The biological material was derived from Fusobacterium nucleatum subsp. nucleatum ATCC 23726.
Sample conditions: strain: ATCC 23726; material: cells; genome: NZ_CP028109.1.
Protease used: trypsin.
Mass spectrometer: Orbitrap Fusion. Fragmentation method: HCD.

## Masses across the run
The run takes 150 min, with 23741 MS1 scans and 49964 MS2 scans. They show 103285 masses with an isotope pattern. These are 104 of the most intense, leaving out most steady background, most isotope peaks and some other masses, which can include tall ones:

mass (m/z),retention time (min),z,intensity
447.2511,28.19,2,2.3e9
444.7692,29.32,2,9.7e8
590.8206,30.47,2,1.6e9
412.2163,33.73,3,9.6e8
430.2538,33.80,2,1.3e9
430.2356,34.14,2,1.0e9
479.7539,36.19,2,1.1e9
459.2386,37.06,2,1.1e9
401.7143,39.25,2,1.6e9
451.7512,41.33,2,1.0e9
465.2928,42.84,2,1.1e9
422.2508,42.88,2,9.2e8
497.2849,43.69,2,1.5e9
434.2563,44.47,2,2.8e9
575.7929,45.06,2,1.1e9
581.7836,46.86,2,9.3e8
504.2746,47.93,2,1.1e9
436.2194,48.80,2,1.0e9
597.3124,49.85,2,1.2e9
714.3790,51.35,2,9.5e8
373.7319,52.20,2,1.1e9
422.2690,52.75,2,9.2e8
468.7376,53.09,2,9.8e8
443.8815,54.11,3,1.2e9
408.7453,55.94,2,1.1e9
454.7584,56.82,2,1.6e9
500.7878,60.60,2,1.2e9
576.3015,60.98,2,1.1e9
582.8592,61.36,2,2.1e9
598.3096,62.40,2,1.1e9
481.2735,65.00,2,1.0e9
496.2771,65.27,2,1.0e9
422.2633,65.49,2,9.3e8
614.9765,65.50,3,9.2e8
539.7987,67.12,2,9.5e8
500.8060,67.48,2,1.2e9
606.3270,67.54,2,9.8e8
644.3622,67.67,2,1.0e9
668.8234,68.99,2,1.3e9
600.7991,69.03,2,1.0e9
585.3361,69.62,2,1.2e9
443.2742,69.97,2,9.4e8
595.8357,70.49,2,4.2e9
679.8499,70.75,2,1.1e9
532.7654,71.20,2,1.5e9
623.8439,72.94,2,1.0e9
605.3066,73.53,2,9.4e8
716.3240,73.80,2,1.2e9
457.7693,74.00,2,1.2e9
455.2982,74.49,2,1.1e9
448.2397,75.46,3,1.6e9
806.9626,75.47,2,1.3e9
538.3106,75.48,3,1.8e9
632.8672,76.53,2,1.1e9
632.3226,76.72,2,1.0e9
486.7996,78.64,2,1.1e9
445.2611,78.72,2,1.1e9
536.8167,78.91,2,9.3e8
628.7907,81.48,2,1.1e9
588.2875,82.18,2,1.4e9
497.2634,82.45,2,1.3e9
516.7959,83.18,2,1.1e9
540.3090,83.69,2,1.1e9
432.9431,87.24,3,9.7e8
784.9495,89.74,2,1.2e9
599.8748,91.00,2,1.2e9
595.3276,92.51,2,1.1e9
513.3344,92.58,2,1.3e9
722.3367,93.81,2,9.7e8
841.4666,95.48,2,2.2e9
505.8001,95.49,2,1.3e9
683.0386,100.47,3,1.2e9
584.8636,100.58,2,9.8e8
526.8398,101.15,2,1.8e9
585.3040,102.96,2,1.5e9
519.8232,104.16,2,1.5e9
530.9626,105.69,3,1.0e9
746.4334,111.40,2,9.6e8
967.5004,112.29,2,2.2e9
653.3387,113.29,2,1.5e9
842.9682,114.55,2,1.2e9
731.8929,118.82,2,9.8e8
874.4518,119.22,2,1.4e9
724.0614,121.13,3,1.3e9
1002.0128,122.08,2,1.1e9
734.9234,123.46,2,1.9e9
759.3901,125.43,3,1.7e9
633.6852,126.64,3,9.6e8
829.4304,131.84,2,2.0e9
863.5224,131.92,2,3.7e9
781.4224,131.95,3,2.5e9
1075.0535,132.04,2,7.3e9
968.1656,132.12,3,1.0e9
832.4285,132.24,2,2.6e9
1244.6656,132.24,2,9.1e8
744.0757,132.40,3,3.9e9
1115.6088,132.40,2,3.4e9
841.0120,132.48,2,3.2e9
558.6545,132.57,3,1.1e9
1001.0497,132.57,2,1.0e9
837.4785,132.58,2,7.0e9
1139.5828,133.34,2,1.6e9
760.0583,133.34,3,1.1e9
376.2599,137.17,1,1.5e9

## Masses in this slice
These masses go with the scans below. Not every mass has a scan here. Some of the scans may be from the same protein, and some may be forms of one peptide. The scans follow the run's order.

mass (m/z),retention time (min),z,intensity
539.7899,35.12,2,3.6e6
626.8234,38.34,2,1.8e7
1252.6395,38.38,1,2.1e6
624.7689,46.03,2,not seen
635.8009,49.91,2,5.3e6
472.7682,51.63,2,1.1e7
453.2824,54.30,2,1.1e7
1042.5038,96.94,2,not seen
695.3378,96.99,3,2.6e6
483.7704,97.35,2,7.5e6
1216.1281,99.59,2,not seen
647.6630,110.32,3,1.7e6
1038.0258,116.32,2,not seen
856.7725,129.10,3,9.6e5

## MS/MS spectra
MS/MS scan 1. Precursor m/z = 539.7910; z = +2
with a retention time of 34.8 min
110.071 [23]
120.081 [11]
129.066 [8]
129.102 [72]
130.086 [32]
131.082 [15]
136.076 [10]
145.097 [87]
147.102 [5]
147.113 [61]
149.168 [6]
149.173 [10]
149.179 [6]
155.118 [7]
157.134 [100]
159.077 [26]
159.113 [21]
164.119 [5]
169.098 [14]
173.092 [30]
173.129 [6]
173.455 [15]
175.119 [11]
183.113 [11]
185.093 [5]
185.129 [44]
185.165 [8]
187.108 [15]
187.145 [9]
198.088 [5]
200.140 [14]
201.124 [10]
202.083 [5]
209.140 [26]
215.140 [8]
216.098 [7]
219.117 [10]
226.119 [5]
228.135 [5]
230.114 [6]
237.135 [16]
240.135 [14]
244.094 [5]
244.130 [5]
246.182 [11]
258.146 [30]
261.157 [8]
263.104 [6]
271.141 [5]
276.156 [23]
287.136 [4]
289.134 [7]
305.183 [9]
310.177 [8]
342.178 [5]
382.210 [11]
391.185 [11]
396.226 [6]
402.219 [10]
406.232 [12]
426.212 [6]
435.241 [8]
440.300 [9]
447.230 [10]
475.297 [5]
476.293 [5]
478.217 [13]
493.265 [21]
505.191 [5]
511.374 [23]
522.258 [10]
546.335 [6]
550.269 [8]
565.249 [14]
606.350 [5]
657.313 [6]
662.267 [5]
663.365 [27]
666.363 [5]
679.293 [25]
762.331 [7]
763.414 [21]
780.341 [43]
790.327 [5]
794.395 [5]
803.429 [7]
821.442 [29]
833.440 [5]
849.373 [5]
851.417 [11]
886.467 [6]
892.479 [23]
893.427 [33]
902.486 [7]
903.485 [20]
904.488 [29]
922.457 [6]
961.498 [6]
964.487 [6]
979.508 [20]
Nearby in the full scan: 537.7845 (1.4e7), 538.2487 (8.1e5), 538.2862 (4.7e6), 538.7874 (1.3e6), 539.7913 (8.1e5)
Peptide call: VSAGTGISTGTK (confidence 99%)
Source protein: Lipoprotein (HMPREF0397_0608, D5RBM3)
Peak labels:
| m/z | ion |
|---|---|
| 129.102 | y1-H2O |
| 130.086 | y1-NH3 |
| 147.113 | y1 |
| 159.113 | a2 |
| 169.098 | b2-H2O |
| 187.108 | b2 |
| 198.088 | int SAG-H2O |
| 216.098 | int SAG |
| 230.114 | int AGT |
| 240.135 | b3-H2O |
| 258.146 | b3 |
| 287.136 | int AGTG |
| 305.183 | y3 |
| 402.219 | y9-H2O(2+) |
| 406.232 | y4 |
| 493.265 | y5 |
| 606.350 | y6 |
| 663.365 | y7 |
| 803.429 | y9-H2O |
| 821.442 | y9 |
| 892.479 | y10 |
| 961.498 | y11-H2O |
| 979.508 | y11 |

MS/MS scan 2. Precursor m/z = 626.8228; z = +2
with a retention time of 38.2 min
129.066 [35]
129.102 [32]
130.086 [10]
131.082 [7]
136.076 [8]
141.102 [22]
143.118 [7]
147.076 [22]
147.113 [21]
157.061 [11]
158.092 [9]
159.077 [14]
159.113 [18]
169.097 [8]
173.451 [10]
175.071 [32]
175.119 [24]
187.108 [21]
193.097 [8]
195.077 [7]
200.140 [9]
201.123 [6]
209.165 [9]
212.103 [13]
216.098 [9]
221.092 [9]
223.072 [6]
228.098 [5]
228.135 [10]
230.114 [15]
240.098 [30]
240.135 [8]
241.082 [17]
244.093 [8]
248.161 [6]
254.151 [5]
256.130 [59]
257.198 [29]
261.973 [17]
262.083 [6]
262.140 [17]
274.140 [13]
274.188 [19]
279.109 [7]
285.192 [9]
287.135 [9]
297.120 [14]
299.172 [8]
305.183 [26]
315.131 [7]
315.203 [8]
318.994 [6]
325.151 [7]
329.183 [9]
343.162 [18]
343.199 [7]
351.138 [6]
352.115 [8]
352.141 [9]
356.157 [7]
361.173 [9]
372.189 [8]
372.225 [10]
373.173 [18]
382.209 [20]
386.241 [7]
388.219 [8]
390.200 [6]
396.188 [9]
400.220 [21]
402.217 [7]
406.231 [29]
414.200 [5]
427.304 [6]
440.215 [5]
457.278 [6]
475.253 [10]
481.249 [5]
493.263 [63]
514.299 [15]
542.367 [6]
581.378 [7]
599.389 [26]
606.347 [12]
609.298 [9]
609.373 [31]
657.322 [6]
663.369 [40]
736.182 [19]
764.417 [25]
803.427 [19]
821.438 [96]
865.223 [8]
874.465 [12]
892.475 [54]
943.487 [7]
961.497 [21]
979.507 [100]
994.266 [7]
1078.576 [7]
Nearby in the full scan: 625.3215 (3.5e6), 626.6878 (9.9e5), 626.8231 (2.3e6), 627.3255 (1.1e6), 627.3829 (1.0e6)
Against scan 1, this peptide measures about 174.06 Da heavier. The peaks in common include that scan's y3, y4, y5, y6, y7, y9, y10 and y11. Shifted by that mass: that scan's b2 to 361.173 (b4 here).
Peptide call: SSVSAGTGISTGTK (confidence 99%)
Source protein: Lipoprotein (HMPREF0397_0608, D5RBM3)
Peak labels:
| m/z | ion |
|---|---|
| 129.066 | int AG |
| 129.102 | y1-H2O |
| 130.086 | y1-NH3 |
| 131.082 | int SA-CO |
| 147.076 | a2 |
| 147.113 | y1 |
| 157.061 | b2-H2O |
| 159.077 | int SA |
| 159.113 | int SV-CO |
| 169.097 | int SV-H2O |
| 175.071 | b2 |
| 187.108 | int SV |
| 201.123 | int IS |
| 212.103 | int AGT-H2O |
| 216.098 | int SAG |
| 230.114 | int AGT |
| 248.161 | y2 |
| 256.130 | b3-H2O |
| 274.140 | b3 |
| 287.135 | int AGTG |
| 305.183 | y3 |
| 329.183 | int GTGI |
| 343.162 | b4-H2O |
| 361.173 | b4 |
| 388.219 | y4-H2O |
| 402.217 | y9-H2O(2+) |
| 406.231 | y4 |
| 414.200 | b5-H2O |
| 475.253 | y5-H2O |
| 481.249 | y11-H2O(2+) |
| 493.263 | y5 |
| 606.347 | y6 |
| 663.369 | y7 |
| 764.417 | y8 |
| 803.427 | y9-H2O |
| 821.438 | y9 |
| 874.465 | y10-H2O |
| 892.475 | y10 |
| 961.497 | y11-H2O |
| 979.507 | y11 |
| 1078.576 | y12 |

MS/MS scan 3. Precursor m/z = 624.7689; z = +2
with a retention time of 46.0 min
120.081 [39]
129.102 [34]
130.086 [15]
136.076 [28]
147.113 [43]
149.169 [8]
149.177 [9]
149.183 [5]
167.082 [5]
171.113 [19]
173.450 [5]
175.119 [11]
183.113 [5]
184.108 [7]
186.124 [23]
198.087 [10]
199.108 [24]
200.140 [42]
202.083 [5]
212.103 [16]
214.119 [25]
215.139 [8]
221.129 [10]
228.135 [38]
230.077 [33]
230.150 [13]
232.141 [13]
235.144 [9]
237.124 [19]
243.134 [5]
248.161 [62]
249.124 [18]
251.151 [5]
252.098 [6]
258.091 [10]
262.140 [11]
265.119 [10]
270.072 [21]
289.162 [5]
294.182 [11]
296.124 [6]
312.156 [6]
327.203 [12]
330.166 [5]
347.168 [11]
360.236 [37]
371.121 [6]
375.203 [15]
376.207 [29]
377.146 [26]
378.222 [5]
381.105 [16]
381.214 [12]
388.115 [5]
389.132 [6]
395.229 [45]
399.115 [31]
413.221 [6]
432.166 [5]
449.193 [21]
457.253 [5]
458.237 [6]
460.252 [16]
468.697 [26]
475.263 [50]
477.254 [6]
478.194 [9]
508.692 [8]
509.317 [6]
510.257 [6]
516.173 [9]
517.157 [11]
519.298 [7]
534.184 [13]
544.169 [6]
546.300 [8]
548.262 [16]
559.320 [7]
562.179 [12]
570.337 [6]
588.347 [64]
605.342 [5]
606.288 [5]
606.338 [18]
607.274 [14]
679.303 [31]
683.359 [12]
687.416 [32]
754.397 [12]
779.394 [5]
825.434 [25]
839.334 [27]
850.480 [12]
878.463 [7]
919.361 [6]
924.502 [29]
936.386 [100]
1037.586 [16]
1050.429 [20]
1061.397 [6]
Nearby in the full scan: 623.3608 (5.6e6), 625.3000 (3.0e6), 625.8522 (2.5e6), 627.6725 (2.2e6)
Peptide call: TPNPC[+57.0215]MVC[+57.0215]NR (confidence 99%)
Source protein: tRNA-specific 2-thiouridylase MnmA 1 (mnmA1, Q8R5X3)
Peak labels:
| m/z | ion |
|---|---|
| 171.113 | a2 |
| 175.119 | y1 |
| 199.108 | b2 |
| 289.162 | y2 |
| 296.124 | b3-NH3 |
| 432.166 | y3-NH3 |
| 449.193 | y3 |
| 468.697 | y7(2+) |
| 548.262 | y4 |
| 679.303 | y5 |
| 839.334 | y6 |
| 919.361 | y7-NH3 |
| 936.386 | y7 |
| 1050.429 | y8 |

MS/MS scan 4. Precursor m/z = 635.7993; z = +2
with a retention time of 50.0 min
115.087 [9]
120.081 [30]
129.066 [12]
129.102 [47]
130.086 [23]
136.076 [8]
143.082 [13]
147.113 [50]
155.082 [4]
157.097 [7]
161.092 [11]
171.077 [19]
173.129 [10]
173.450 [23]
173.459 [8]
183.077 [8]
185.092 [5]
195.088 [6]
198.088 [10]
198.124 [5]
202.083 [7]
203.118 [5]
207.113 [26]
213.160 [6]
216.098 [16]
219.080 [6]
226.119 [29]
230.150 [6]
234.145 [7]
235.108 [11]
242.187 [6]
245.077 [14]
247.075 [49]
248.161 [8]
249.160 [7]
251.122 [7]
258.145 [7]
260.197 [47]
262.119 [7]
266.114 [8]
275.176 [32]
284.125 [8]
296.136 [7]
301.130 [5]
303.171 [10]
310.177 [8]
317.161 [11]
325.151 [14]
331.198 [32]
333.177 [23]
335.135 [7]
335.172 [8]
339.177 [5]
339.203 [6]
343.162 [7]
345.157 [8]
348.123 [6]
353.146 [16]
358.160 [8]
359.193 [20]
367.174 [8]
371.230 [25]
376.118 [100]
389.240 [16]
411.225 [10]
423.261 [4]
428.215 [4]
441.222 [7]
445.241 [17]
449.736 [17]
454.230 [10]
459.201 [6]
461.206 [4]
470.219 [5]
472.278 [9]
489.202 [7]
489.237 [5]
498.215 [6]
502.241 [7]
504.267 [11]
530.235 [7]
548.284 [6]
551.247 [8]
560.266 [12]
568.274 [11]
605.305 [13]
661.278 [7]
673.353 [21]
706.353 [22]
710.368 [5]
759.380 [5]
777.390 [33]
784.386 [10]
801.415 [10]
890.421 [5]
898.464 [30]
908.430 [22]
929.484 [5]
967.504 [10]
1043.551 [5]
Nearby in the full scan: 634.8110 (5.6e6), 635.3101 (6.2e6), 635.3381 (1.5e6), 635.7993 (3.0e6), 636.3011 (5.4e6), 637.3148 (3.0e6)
Peptide call: GASFMATGHYTK (confidence 99%)
Source protein: a variant or close relative of tRNA-specific 2-thiouridylase MnmA 1 (mnmA1, Q8R5X3)
Peak labels:
| m/z | ion |
|---|---|
| 120.081 | immonium F |
| 129.066 | b2 |
| 129.102 | y1-H2O |
| 130.086 | y1-NH3 |
| 136.076 | immonium Y |
| 147.113 | y1 |
| 198.088 | b3-H2O |
| 216.098 | b3 |
| 230.150 | y2-H2O |
| 248.161 | y2 |
| 296.136 | int TGH |
| 345.157 | b4-H2O |
| 367.174 | int ATGH |
| 411.225 | y3 |
| 459.201 | int TGHY |
| 548.284 | y4 |
| 605.305 | y5 |
| 706.353 | y6 |
| 759.380 | y7-H2O |
| 777.390 | y7 |
| 890.421 | y8-H2O |
| 908.430 | y8 |

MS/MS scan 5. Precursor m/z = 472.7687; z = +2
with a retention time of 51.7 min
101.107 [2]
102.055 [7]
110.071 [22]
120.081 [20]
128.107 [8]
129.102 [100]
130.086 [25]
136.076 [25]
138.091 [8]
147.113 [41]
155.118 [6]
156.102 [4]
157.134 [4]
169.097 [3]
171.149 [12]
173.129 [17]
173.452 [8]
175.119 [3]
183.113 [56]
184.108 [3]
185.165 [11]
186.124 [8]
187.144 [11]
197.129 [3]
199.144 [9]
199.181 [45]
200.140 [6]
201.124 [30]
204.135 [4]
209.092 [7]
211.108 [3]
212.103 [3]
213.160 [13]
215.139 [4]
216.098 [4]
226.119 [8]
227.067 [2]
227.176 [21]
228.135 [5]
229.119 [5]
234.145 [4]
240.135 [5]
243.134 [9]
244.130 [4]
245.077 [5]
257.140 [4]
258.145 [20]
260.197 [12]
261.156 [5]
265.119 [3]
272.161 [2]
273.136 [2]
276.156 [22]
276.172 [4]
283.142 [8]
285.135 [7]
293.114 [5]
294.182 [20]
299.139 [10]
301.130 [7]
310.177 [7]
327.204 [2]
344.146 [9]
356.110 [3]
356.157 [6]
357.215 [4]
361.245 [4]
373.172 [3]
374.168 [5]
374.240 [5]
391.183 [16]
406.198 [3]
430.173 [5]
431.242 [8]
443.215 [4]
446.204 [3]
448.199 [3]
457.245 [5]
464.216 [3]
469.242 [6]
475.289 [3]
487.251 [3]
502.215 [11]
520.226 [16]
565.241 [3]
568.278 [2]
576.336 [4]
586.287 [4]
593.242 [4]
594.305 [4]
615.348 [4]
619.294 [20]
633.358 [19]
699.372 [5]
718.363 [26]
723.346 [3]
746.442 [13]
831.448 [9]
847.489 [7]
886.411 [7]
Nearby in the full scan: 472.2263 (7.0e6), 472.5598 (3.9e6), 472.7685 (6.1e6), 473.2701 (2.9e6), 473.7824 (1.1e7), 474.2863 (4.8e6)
Peptide call: ILVVEDEK (confidence 99%)
Source protein: Response regulator receiver domain protein (HMPREF0397_0229, D5RAJ4)
Peak labels:
| m/z | ion |
|---|---|
| 101.107 | immonium K |
| 102.055 | immonium E |
| 129.102 | y1-H2O |
| 130.086 | y1-NH3 |
| 147.113 | y1 |
| 199.181 | a2 |
| 227.176 | b2 |
| 258.145 | y2-H2O |
| 276.156 | y2 |
| 344.146 | int VED |
| 373.172 | y3-H2O |
| 391.183 | y3 |
| 443.215 | int VVED |
| 502.215 | y4-H2O |
| 520.226 | y4 |
| 619.294 | y5 |
| 718.363 | y6 |
| 831.448 | y7 |

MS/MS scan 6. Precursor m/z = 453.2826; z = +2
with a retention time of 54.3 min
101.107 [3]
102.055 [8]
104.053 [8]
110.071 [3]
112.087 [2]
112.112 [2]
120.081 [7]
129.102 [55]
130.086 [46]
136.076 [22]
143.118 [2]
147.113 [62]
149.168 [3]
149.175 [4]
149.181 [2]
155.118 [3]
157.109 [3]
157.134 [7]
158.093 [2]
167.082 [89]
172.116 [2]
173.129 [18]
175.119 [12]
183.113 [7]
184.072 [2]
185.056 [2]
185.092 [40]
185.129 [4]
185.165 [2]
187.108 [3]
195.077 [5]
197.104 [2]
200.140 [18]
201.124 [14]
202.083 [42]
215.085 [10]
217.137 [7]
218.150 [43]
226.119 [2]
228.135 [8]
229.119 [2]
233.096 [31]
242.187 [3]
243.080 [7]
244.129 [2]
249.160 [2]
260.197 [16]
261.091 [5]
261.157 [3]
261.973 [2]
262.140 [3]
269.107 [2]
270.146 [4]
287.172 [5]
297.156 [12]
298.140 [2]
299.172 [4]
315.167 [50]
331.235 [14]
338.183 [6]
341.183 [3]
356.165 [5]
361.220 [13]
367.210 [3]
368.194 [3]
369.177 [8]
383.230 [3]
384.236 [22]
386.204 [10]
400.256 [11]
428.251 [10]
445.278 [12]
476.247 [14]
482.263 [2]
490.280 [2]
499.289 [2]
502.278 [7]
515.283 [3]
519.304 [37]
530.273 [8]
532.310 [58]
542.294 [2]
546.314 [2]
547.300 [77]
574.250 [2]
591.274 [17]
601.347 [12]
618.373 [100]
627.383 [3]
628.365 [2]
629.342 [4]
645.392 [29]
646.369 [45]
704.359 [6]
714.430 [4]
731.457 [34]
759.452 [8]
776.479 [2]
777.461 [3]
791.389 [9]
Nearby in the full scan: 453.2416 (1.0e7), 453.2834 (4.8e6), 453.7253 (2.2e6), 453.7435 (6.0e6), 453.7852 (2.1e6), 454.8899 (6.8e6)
Peptide call: RGLGYVLK (confidence 55%)
Source protein: Response regulator receiver domain protein (HMPREF0397_0229, D5RAJ4), if the peptide is right
Peak labels:
| m/z | ion |
|---|---|
| 101.107 | immonium K |
| 112.087 | immonium R-NH3 |
| 129.102 | y1-H2O |
| 130.086 | y1-NH3 |
| 136.076 | immonium Y |
| 147.113 | y1 |
| 197.104 | b2-NH3 |
| 228.135 | int GLG |
| 242.187 | y2-H2O |
| 260.197 | y2 |
| 367.210 | b4-NH3 |
| 384.236 | b4 |
| 519.304 | a5 |
| 530.273 | b5-NH3 |
| 547.300 | b5 |
| 618.373 | a6 |
| 629.342 | b6-NH3 |
| 646.369 | b6 |
| 731.457 | a7 |
| 759.452 | b7 |

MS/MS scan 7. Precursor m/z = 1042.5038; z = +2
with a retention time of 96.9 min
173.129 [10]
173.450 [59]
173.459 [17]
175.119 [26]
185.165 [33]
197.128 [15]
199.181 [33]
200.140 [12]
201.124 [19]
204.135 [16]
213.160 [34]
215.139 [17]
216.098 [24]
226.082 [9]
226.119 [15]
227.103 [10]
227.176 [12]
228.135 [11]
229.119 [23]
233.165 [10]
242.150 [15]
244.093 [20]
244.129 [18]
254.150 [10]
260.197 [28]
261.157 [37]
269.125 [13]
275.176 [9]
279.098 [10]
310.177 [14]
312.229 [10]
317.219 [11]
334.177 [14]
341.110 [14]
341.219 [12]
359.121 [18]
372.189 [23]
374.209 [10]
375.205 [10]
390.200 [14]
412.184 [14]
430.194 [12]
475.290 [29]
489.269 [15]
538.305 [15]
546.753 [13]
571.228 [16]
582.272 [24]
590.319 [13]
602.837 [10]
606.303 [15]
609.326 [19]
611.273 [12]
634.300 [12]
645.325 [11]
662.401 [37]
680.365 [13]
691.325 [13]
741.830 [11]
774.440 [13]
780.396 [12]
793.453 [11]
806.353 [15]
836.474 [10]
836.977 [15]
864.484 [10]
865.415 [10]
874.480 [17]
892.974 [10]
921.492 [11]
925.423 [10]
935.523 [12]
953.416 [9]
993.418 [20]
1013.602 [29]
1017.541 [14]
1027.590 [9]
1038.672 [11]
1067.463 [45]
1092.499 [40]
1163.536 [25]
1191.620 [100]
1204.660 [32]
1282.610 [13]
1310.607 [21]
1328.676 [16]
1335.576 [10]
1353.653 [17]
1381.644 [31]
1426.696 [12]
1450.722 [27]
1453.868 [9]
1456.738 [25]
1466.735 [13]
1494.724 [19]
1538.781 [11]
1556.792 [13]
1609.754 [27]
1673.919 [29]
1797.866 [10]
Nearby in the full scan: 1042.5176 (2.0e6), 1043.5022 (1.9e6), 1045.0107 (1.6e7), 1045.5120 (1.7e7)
Peptide call: LGYYHGDFNPGNFLVENK (confidence 90%)
Source protein: Lipopolysaccharide biosynthesis protein (HMPREF0397_0554, D5RBG9)
Peak labels:
| m/z | ion |
|---|---|
| 244.129 | y2-NH3 |
| 261.157 | y2 |
| 334.177 | b3 |
| 372.189 | y3-H2O |
| 390.200 | y3 |
| 489.269 | y4 |
| 606.303 | a5 |
| 611.273 | b11(2+) |
| 634.300 | b5 |
| 691.325 | b6 |
| 741.830 | b13(2+) |
| 806.353 | b7 |
| 925.423 | a8 |
| 953.416 | b8 |
| 1017.541 | y9 |
| 1067.463 | b9 |
| 1335.576 | b12 |
Likely also present: YGITREEQDAFALDSQLK (2+), giving y2 260.197, y4 475.290, y5 590.319, y7 774.440, b9 1092.499, b10 1163.536, b11 1310.607, b12 1381.644, b13 1494.724, b14 1609.754

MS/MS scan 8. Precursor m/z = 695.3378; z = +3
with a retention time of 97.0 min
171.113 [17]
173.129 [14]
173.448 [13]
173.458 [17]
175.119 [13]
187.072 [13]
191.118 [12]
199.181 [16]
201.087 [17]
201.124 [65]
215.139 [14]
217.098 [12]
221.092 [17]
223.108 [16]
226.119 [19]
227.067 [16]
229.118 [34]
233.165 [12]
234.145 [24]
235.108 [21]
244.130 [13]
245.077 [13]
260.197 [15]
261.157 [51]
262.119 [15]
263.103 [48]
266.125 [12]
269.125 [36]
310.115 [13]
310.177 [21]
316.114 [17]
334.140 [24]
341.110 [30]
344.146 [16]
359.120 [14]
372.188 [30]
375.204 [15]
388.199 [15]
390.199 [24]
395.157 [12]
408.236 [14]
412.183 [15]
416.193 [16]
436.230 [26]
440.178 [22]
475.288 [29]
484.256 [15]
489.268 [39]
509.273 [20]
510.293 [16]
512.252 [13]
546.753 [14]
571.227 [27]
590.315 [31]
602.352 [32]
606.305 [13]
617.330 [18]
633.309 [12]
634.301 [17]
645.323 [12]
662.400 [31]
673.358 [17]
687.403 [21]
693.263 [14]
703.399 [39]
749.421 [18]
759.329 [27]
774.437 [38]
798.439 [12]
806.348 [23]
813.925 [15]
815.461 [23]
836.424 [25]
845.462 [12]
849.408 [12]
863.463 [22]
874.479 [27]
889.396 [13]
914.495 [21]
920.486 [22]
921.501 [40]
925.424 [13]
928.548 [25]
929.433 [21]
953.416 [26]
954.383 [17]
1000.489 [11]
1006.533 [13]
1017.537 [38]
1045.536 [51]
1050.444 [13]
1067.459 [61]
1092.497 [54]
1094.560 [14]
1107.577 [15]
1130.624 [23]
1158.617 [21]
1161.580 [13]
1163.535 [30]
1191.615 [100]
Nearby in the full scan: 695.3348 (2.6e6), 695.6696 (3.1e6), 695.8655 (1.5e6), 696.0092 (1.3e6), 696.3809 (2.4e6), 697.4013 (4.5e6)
The same neutral mass as scan 7, in a different charge state and at about the same time. The peaks in common include scan 7's b5, b7, b8, b9, y2, y3, y4 and y9.
Peptide call: LGYYHGDFNPGNFLVENK (confidence 99%)
Source protein: Lipopolysaccharide biosynthesis protein (HMPREF0397_0554, D5RBG9)
Peak labels:
| m/z | ion |
|---|---|
| 171.113 | b2 |
| 244.130 | y2-NH3 |
| 261.157 | y2 |
| 269.125 | int NPG |
| 310.115 | int HGD |
| 372.188 | y3-H2O |
| 375.204 | int NFL |
| 390.199 | y3 |
| 416.193 | int FNPG |
| 489.268 | y4 |
| 509.273 | y9(2+) |
| 602.352 | y5 |
| 606.305 | a5 |
| 634.301 | b5 |
| 749.421 | y6 |
| 806.348 | b7 |
| 863.463 | y7 |
| 920.486 | y8 |
| 925.424 | a8 |
| 953.416 | b8 |
| 1017.537 | y9 |
| 1067.459 | b9 |

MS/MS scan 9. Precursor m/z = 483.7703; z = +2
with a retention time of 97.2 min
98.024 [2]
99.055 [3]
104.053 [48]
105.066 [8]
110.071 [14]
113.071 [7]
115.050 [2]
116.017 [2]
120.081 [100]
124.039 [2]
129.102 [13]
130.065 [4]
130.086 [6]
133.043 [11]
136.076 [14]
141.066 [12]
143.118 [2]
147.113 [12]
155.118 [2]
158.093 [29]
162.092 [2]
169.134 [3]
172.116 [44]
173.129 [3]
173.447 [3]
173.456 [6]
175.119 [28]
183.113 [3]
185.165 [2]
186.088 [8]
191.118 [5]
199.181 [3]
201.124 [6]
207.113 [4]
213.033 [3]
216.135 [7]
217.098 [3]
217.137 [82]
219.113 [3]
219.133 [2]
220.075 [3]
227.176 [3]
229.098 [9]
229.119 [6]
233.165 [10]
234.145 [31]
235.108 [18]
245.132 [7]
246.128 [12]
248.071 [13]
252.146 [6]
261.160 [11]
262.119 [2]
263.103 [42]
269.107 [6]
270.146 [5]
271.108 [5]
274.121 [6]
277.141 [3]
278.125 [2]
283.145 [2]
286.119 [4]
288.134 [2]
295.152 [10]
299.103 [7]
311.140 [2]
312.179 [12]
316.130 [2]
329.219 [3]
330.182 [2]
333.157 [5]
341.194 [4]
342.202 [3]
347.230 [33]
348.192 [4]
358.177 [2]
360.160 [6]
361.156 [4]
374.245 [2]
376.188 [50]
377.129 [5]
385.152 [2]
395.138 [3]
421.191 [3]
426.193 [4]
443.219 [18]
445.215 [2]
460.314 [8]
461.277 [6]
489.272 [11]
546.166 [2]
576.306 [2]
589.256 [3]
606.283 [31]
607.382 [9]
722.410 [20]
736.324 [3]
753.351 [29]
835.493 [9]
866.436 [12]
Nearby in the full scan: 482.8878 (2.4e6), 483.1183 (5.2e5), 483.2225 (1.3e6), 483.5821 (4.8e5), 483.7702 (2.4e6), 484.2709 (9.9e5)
Peptide call: MLDFILSK (confidence 99%)
Source protein: tRNA-specific 2-thiouridylase MnmA 1 (mnmA1, Q8R5X3)
Peak labels:
| m/z | ion |
|---|---|
| 104.053 | immonium M |
| 120.081 | immonium F |
| 129.102 | y1-H2O |
| 130.086 | y1-NH3 |
| 147.113 | y1 |
| 216.135 | y2-H2O |
| 217.137 | a2 |
| 234.145 | y2 |
| 245.132 | b2 |
| 329.219 | y3-H2O |
| 347.230 | y3 |
| 360.160 | b3 |
| 374.245 | int FIL |
| 376.188 | int LDF |
| 460.314 | y4 |
| 461.277 | int FILS |
| 489.272 | int LDFI |
| 607.382 | y5 |
| 722.410 | y6 |
| 835.493 | y7 |
Likely also present: NAFSC[+57.0215]LFYMHR (3+), giving y1 175.119, b2 186.088, y2 312.179, b3 333.157, y3 443.219, y4 606.283, y5 753.351, y6 866.436

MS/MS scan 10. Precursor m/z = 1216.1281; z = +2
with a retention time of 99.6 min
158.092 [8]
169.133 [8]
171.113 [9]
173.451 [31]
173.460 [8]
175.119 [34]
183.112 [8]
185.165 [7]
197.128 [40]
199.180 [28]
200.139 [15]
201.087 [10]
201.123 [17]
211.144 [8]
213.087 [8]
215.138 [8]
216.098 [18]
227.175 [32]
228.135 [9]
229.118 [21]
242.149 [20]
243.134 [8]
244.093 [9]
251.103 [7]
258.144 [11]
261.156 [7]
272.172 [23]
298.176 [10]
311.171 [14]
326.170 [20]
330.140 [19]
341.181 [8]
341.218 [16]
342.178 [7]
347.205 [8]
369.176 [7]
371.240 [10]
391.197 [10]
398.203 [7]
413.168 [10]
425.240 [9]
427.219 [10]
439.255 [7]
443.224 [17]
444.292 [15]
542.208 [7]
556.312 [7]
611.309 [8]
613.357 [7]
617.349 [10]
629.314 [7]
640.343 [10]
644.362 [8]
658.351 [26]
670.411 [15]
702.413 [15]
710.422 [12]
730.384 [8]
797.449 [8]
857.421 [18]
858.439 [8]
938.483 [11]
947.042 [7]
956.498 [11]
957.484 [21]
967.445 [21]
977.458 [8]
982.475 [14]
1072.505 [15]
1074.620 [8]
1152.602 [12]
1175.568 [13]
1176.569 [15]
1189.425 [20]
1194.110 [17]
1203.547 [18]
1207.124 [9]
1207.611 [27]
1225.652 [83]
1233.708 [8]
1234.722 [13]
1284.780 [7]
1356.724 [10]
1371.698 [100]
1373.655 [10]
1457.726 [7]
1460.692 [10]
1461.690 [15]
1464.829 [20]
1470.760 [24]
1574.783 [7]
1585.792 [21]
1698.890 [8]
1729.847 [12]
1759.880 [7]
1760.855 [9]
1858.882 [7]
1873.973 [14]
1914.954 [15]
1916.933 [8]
Peptide call: TNNIIVGQNEDLFRDELIATR (confidence 90%)
Source protein: tRNA-specific 2-thiouridylase MnmA 1 (mnmA1, Q8R5X3)
Peak labels:
| m/z | ion |
|---|---|
| 158.092 | y1-NH3 |
| 175.119 | y1 |
| 216.098 | b2 |
| 330.140 | b3 |
| 347.205 | y3 |
| 443.224 | b4 |
| 556.312 | b5 |
| 617.349 | y10(2+) |
| 702.413 | y6 |
| 730.384 | y12-H2O(2+) |
| 938.483 | y16(2+) |
| 1207.124 | precursor-H2O(2+) |
| 1207.611 | precursor-NH3(2+) |
| 1574.783 | y13-NH3 |
| 1729.847 | b15 |
| 1858.882 | b16 |

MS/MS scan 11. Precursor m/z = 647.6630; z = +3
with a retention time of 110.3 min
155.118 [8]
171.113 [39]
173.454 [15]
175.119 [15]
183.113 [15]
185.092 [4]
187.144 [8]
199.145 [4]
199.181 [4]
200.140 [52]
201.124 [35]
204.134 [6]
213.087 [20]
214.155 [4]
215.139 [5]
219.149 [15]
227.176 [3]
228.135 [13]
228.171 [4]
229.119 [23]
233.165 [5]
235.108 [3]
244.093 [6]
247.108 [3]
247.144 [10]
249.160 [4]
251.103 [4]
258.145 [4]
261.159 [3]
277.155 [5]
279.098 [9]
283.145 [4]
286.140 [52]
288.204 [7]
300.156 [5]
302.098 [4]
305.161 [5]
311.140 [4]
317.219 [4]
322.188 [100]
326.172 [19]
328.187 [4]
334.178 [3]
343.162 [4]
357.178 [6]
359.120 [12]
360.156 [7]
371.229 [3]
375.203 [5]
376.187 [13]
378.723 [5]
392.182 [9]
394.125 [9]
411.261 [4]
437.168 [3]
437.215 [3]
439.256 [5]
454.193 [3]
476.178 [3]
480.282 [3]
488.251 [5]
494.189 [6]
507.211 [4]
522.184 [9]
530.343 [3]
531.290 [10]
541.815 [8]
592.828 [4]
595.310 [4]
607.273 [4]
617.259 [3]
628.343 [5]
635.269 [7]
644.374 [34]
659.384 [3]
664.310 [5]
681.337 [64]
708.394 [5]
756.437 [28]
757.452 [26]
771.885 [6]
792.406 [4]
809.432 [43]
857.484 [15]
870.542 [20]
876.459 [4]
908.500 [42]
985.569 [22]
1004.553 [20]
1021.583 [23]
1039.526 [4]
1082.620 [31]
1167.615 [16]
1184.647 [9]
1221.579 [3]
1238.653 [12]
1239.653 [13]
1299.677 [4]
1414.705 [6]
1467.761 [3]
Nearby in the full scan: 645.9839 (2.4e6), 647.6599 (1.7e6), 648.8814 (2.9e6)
Peptide call: GLDLGADDYLVKPFDFR (confidence 99%)
Source protein: Response regulator receiver domain protein (HMPREF0397_0229, D5RAJ4)
Peak labels:
| m/z | ion |
|---|---|
| 171.113 | b2 |
| 175.119 | y1 |
| 244.093 | int GAD |
| 258.145 | a3 |
| 286.140 | b3 |
| 302.098 | int ADD |
| 305.161 | y2-NH3 |
| 322.188 | y2 |
| 357.178 | int DLGA |
| 359.120 | int GADD |
| 360.156 | int PFD |
| 392.182 | int DYL |
| 394.125 | int DDY |
| 437.215 | y3 |
| 488.251 | int KPFD |
| 507.211 | int DDYL |
| 592.828 | y9(2+) |
| 664.310 | y5-NH3 |
| 681.337 | y5 |
| 771.885 | y13(2+) |
| 792.406 | y6-NH3 |
| 809.432 | y6 |
| 908.500 | y7 |
| 1004.553 | y8-NH3 |
| 1021.583 | y8 |
| 1167.615 | y9-NH3 |
| 1184.647 | y9 |
| 1299.677 | y10 |
| 1414.705 | y11 |

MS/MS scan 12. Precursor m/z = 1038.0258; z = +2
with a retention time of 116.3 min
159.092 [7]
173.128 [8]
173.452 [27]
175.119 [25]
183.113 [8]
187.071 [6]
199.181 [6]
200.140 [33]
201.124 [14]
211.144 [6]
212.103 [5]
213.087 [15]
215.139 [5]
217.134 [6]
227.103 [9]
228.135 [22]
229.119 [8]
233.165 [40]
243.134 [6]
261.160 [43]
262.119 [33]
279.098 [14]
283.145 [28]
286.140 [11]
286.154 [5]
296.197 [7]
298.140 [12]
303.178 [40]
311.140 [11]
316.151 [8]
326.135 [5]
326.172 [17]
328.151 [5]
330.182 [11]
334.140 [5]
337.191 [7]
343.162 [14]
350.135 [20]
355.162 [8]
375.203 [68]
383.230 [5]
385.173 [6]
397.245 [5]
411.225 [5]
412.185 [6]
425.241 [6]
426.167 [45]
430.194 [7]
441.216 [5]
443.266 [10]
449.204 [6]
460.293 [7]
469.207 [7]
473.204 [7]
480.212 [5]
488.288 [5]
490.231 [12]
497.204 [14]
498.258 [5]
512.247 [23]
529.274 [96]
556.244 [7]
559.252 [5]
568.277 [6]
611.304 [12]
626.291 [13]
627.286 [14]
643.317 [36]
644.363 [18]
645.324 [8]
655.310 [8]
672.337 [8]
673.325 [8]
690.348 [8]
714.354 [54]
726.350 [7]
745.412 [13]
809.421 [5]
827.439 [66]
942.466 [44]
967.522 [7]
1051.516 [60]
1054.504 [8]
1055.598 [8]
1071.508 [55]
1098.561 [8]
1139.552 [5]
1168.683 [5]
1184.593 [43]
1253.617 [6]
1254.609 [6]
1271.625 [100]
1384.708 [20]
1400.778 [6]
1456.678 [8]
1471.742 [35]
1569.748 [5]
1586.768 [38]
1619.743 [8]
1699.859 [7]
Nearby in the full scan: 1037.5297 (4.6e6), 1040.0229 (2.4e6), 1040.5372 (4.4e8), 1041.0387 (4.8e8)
Peptide call: IFNIDSLSLEDIANPEQR picked at isotope +1 (confidence 90%)
Source protein: Magnesium transport protein CorA (corA, D5R9W7)
Peak labels:
| m/z | ion |
|---|---|
| 173.128 | int SL-CO |
| 175.119 | y1 |
| 183.113 | int SL-H2O |
| 200.140 | int NI-CO |
| 201.124 | int SL |
| 212.103 | int NP |
| 215.139 | int LE-CO |
| 227.103 | int PE |
| 228.135 | int NI |
| 229.119 | int ID |
| 233.165 | a2 |
| 243.134 | int LE |
| 261.160 | b2 |
| 262.119 | int FN |
| 286.154 | y2-NH3 |
| 298.140 | int IDS-H2O |
| 303.178 | y2 |
| 316.151 | int IDS |
| 343.162 | int NID |
| 355.162 | int PEQ |
| 375.203 | b3 |
| 412.185 | int ANPE |
| 430.194 | int NIDS |
| 460.293 | a4 |
| 469.207 | int NPEQ |
| 488.288 | b4 |
| 490.231 | int FNID |
| 512.247 | y4-NH3 |
| 529.274 | y4 |
| 626.291 | y5-NH3 |
| 643.317 | y5 |
| 672.337 | b6-H2O |
| 673.325 | b6-NH3 |
| 690.348 | b6 |
| 714.354 | y6 |
| 809.421 | y7-H2O |
| 827.439 | y7 |
| 942.466 | y8 |
| 1071.508 | y9 |
| 1184.593 | y10 |
| 1253.617 | y11-H2O |
| 1254.609 | y11-NH3 |
| 1271.625 | y11 |
| 1384.708 | y12 |
| 1471.742 | y13 |
| 1569.748 | y14-NH3 |
| 1586.768 | y14 |
| 1699.859 | y15 |

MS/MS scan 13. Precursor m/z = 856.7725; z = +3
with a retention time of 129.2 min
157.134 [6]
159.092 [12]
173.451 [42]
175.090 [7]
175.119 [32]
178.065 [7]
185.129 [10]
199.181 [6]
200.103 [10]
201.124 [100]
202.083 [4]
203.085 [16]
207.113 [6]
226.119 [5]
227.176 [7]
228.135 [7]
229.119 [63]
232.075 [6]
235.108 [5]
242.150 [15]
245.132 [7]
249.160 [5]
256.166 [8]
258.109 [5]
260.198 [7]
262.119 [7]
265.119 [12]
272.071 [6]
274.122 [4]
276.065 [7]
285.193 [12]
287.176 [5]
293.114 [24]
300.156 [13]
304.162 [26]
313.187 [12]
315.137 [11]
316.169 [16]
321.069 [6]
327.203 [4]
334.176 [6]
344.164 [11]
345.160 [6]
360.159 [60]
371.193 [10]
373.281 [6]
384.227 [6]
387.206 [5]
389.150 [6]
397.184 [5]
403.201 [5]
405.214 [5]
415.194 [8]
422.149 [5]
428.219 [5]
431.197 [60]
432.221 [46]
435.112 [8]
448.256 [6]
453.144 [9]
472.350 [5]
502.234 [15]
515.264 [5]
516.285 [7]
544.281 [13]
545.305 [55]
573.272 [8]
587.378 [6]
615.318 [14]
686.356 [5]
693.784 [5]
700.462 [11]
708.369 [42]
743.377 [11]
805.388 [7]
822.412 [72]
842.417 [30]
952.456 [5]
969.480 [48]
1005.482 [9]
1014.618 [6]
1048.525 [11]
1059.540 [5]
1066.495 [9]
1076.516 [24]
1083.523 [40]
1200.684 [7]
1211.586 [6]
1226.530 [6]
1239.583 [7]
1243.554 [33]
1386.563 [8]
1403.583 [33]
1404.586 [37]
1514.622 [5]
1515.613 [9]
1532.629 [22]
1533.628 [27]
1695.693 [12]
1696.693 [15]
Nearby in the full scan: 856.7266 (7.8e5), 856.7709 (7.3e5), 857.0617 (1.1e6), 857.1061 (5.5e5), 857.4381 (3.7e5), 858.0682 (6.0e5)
Peptide call: IRDGVWDYAYEGESNIIDVLIK (confidence 90%)
Source protein: Response regulator receiver domain protein (HMPREF0397_0229, D5RAJ4)
Peak labels:
| m/z | ion |
|---|---|
| 159.092 | immonium W |
| 260.198 | y2 |
| 373.281 | y3 |
| 472.350 | y4 |
| 587.378 | y5 |
| 700.462 | y6 |
| 842.417 | b7 |
| 1005.482 | b8 |
| 1014.618 | y9 |
| 1048.525 | a9 |
| 1076.516 | b9 |
| 1200.684 | y11 |
| 1211.586 | a10 |
| 1239.583 | b10 |

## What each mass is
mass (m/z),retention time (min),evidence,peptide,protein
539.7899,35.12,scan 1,VSAGTGISTGTK,Lipoprotein (D5RBM3)
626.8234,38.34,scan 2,SSVSAGTGISTGTK,Lipoprotein (D5RBM3)
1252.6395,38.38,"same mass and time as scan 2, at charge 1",SSVSAGTGISTGTK,Lipoprotein (D5RBM3)
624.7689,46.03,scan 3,TPNPC[+57.0215]MVC[+57.0215]NR,mnmA1
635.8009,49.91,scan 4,GASFMATGHYTK,a variant or close relative of mnmA1
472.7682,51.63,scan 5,ILVVEDEK,Response regulator receiver domain protein (D5RAJ4)
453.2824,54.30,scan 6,RGLGYVLK (uncertain),"Response regulator receiver domain protein (D5RAJ4), if the peptide is right"
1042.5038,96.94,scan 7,LGYYHGDFNPGNFLVENK,Lipopolysaccharide biosynthesis protein (D5RBG9)
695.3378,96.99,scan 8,LGYYHGDFNPGNFLVENK,Lipopolysaccharide biosynthesis protein (D5RBG9)
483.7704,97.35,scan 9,MLDFILSK,mnmA1
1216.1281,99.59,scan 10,TNNIIVGQNEDLFRDELIATR,mnmA1
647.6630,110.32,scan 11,GLDLGADDYLVKPFDFR,Response regulator receiver domain protein (D5RAJ4)
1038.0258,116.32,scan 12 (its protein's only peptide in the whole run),IFNIDSLSLEDIANPEQR picked at isotope +1,corA (rests on one peptide)
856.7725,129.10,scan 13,IRDGVWDYAYEGESNIIDVLIK,Response regulator receiver domain protein (D5RAJ4)

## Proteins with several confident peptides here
- Scans 1 and 2: 2 peptides of Lipoprotein (HMPREF0397_0608, D5RBM3). These scans cover residues 33-46 of its 102 residues.
- Scans 3, 4, 9 and 10: 4 peptides of tRNA-specific 2-thiouridylase MnmA 1 (mnmA1, Q8R5X3) or of its close relatives.
- Scans 5, 11 and 13: 3 peptides of Response regulator receiver domain protein (HMPREF0397_0229, D5RAJ4). These scans cover residues 3-10, 90-106 and 174-195 of its 224 residues. Scan 6 may belong here too.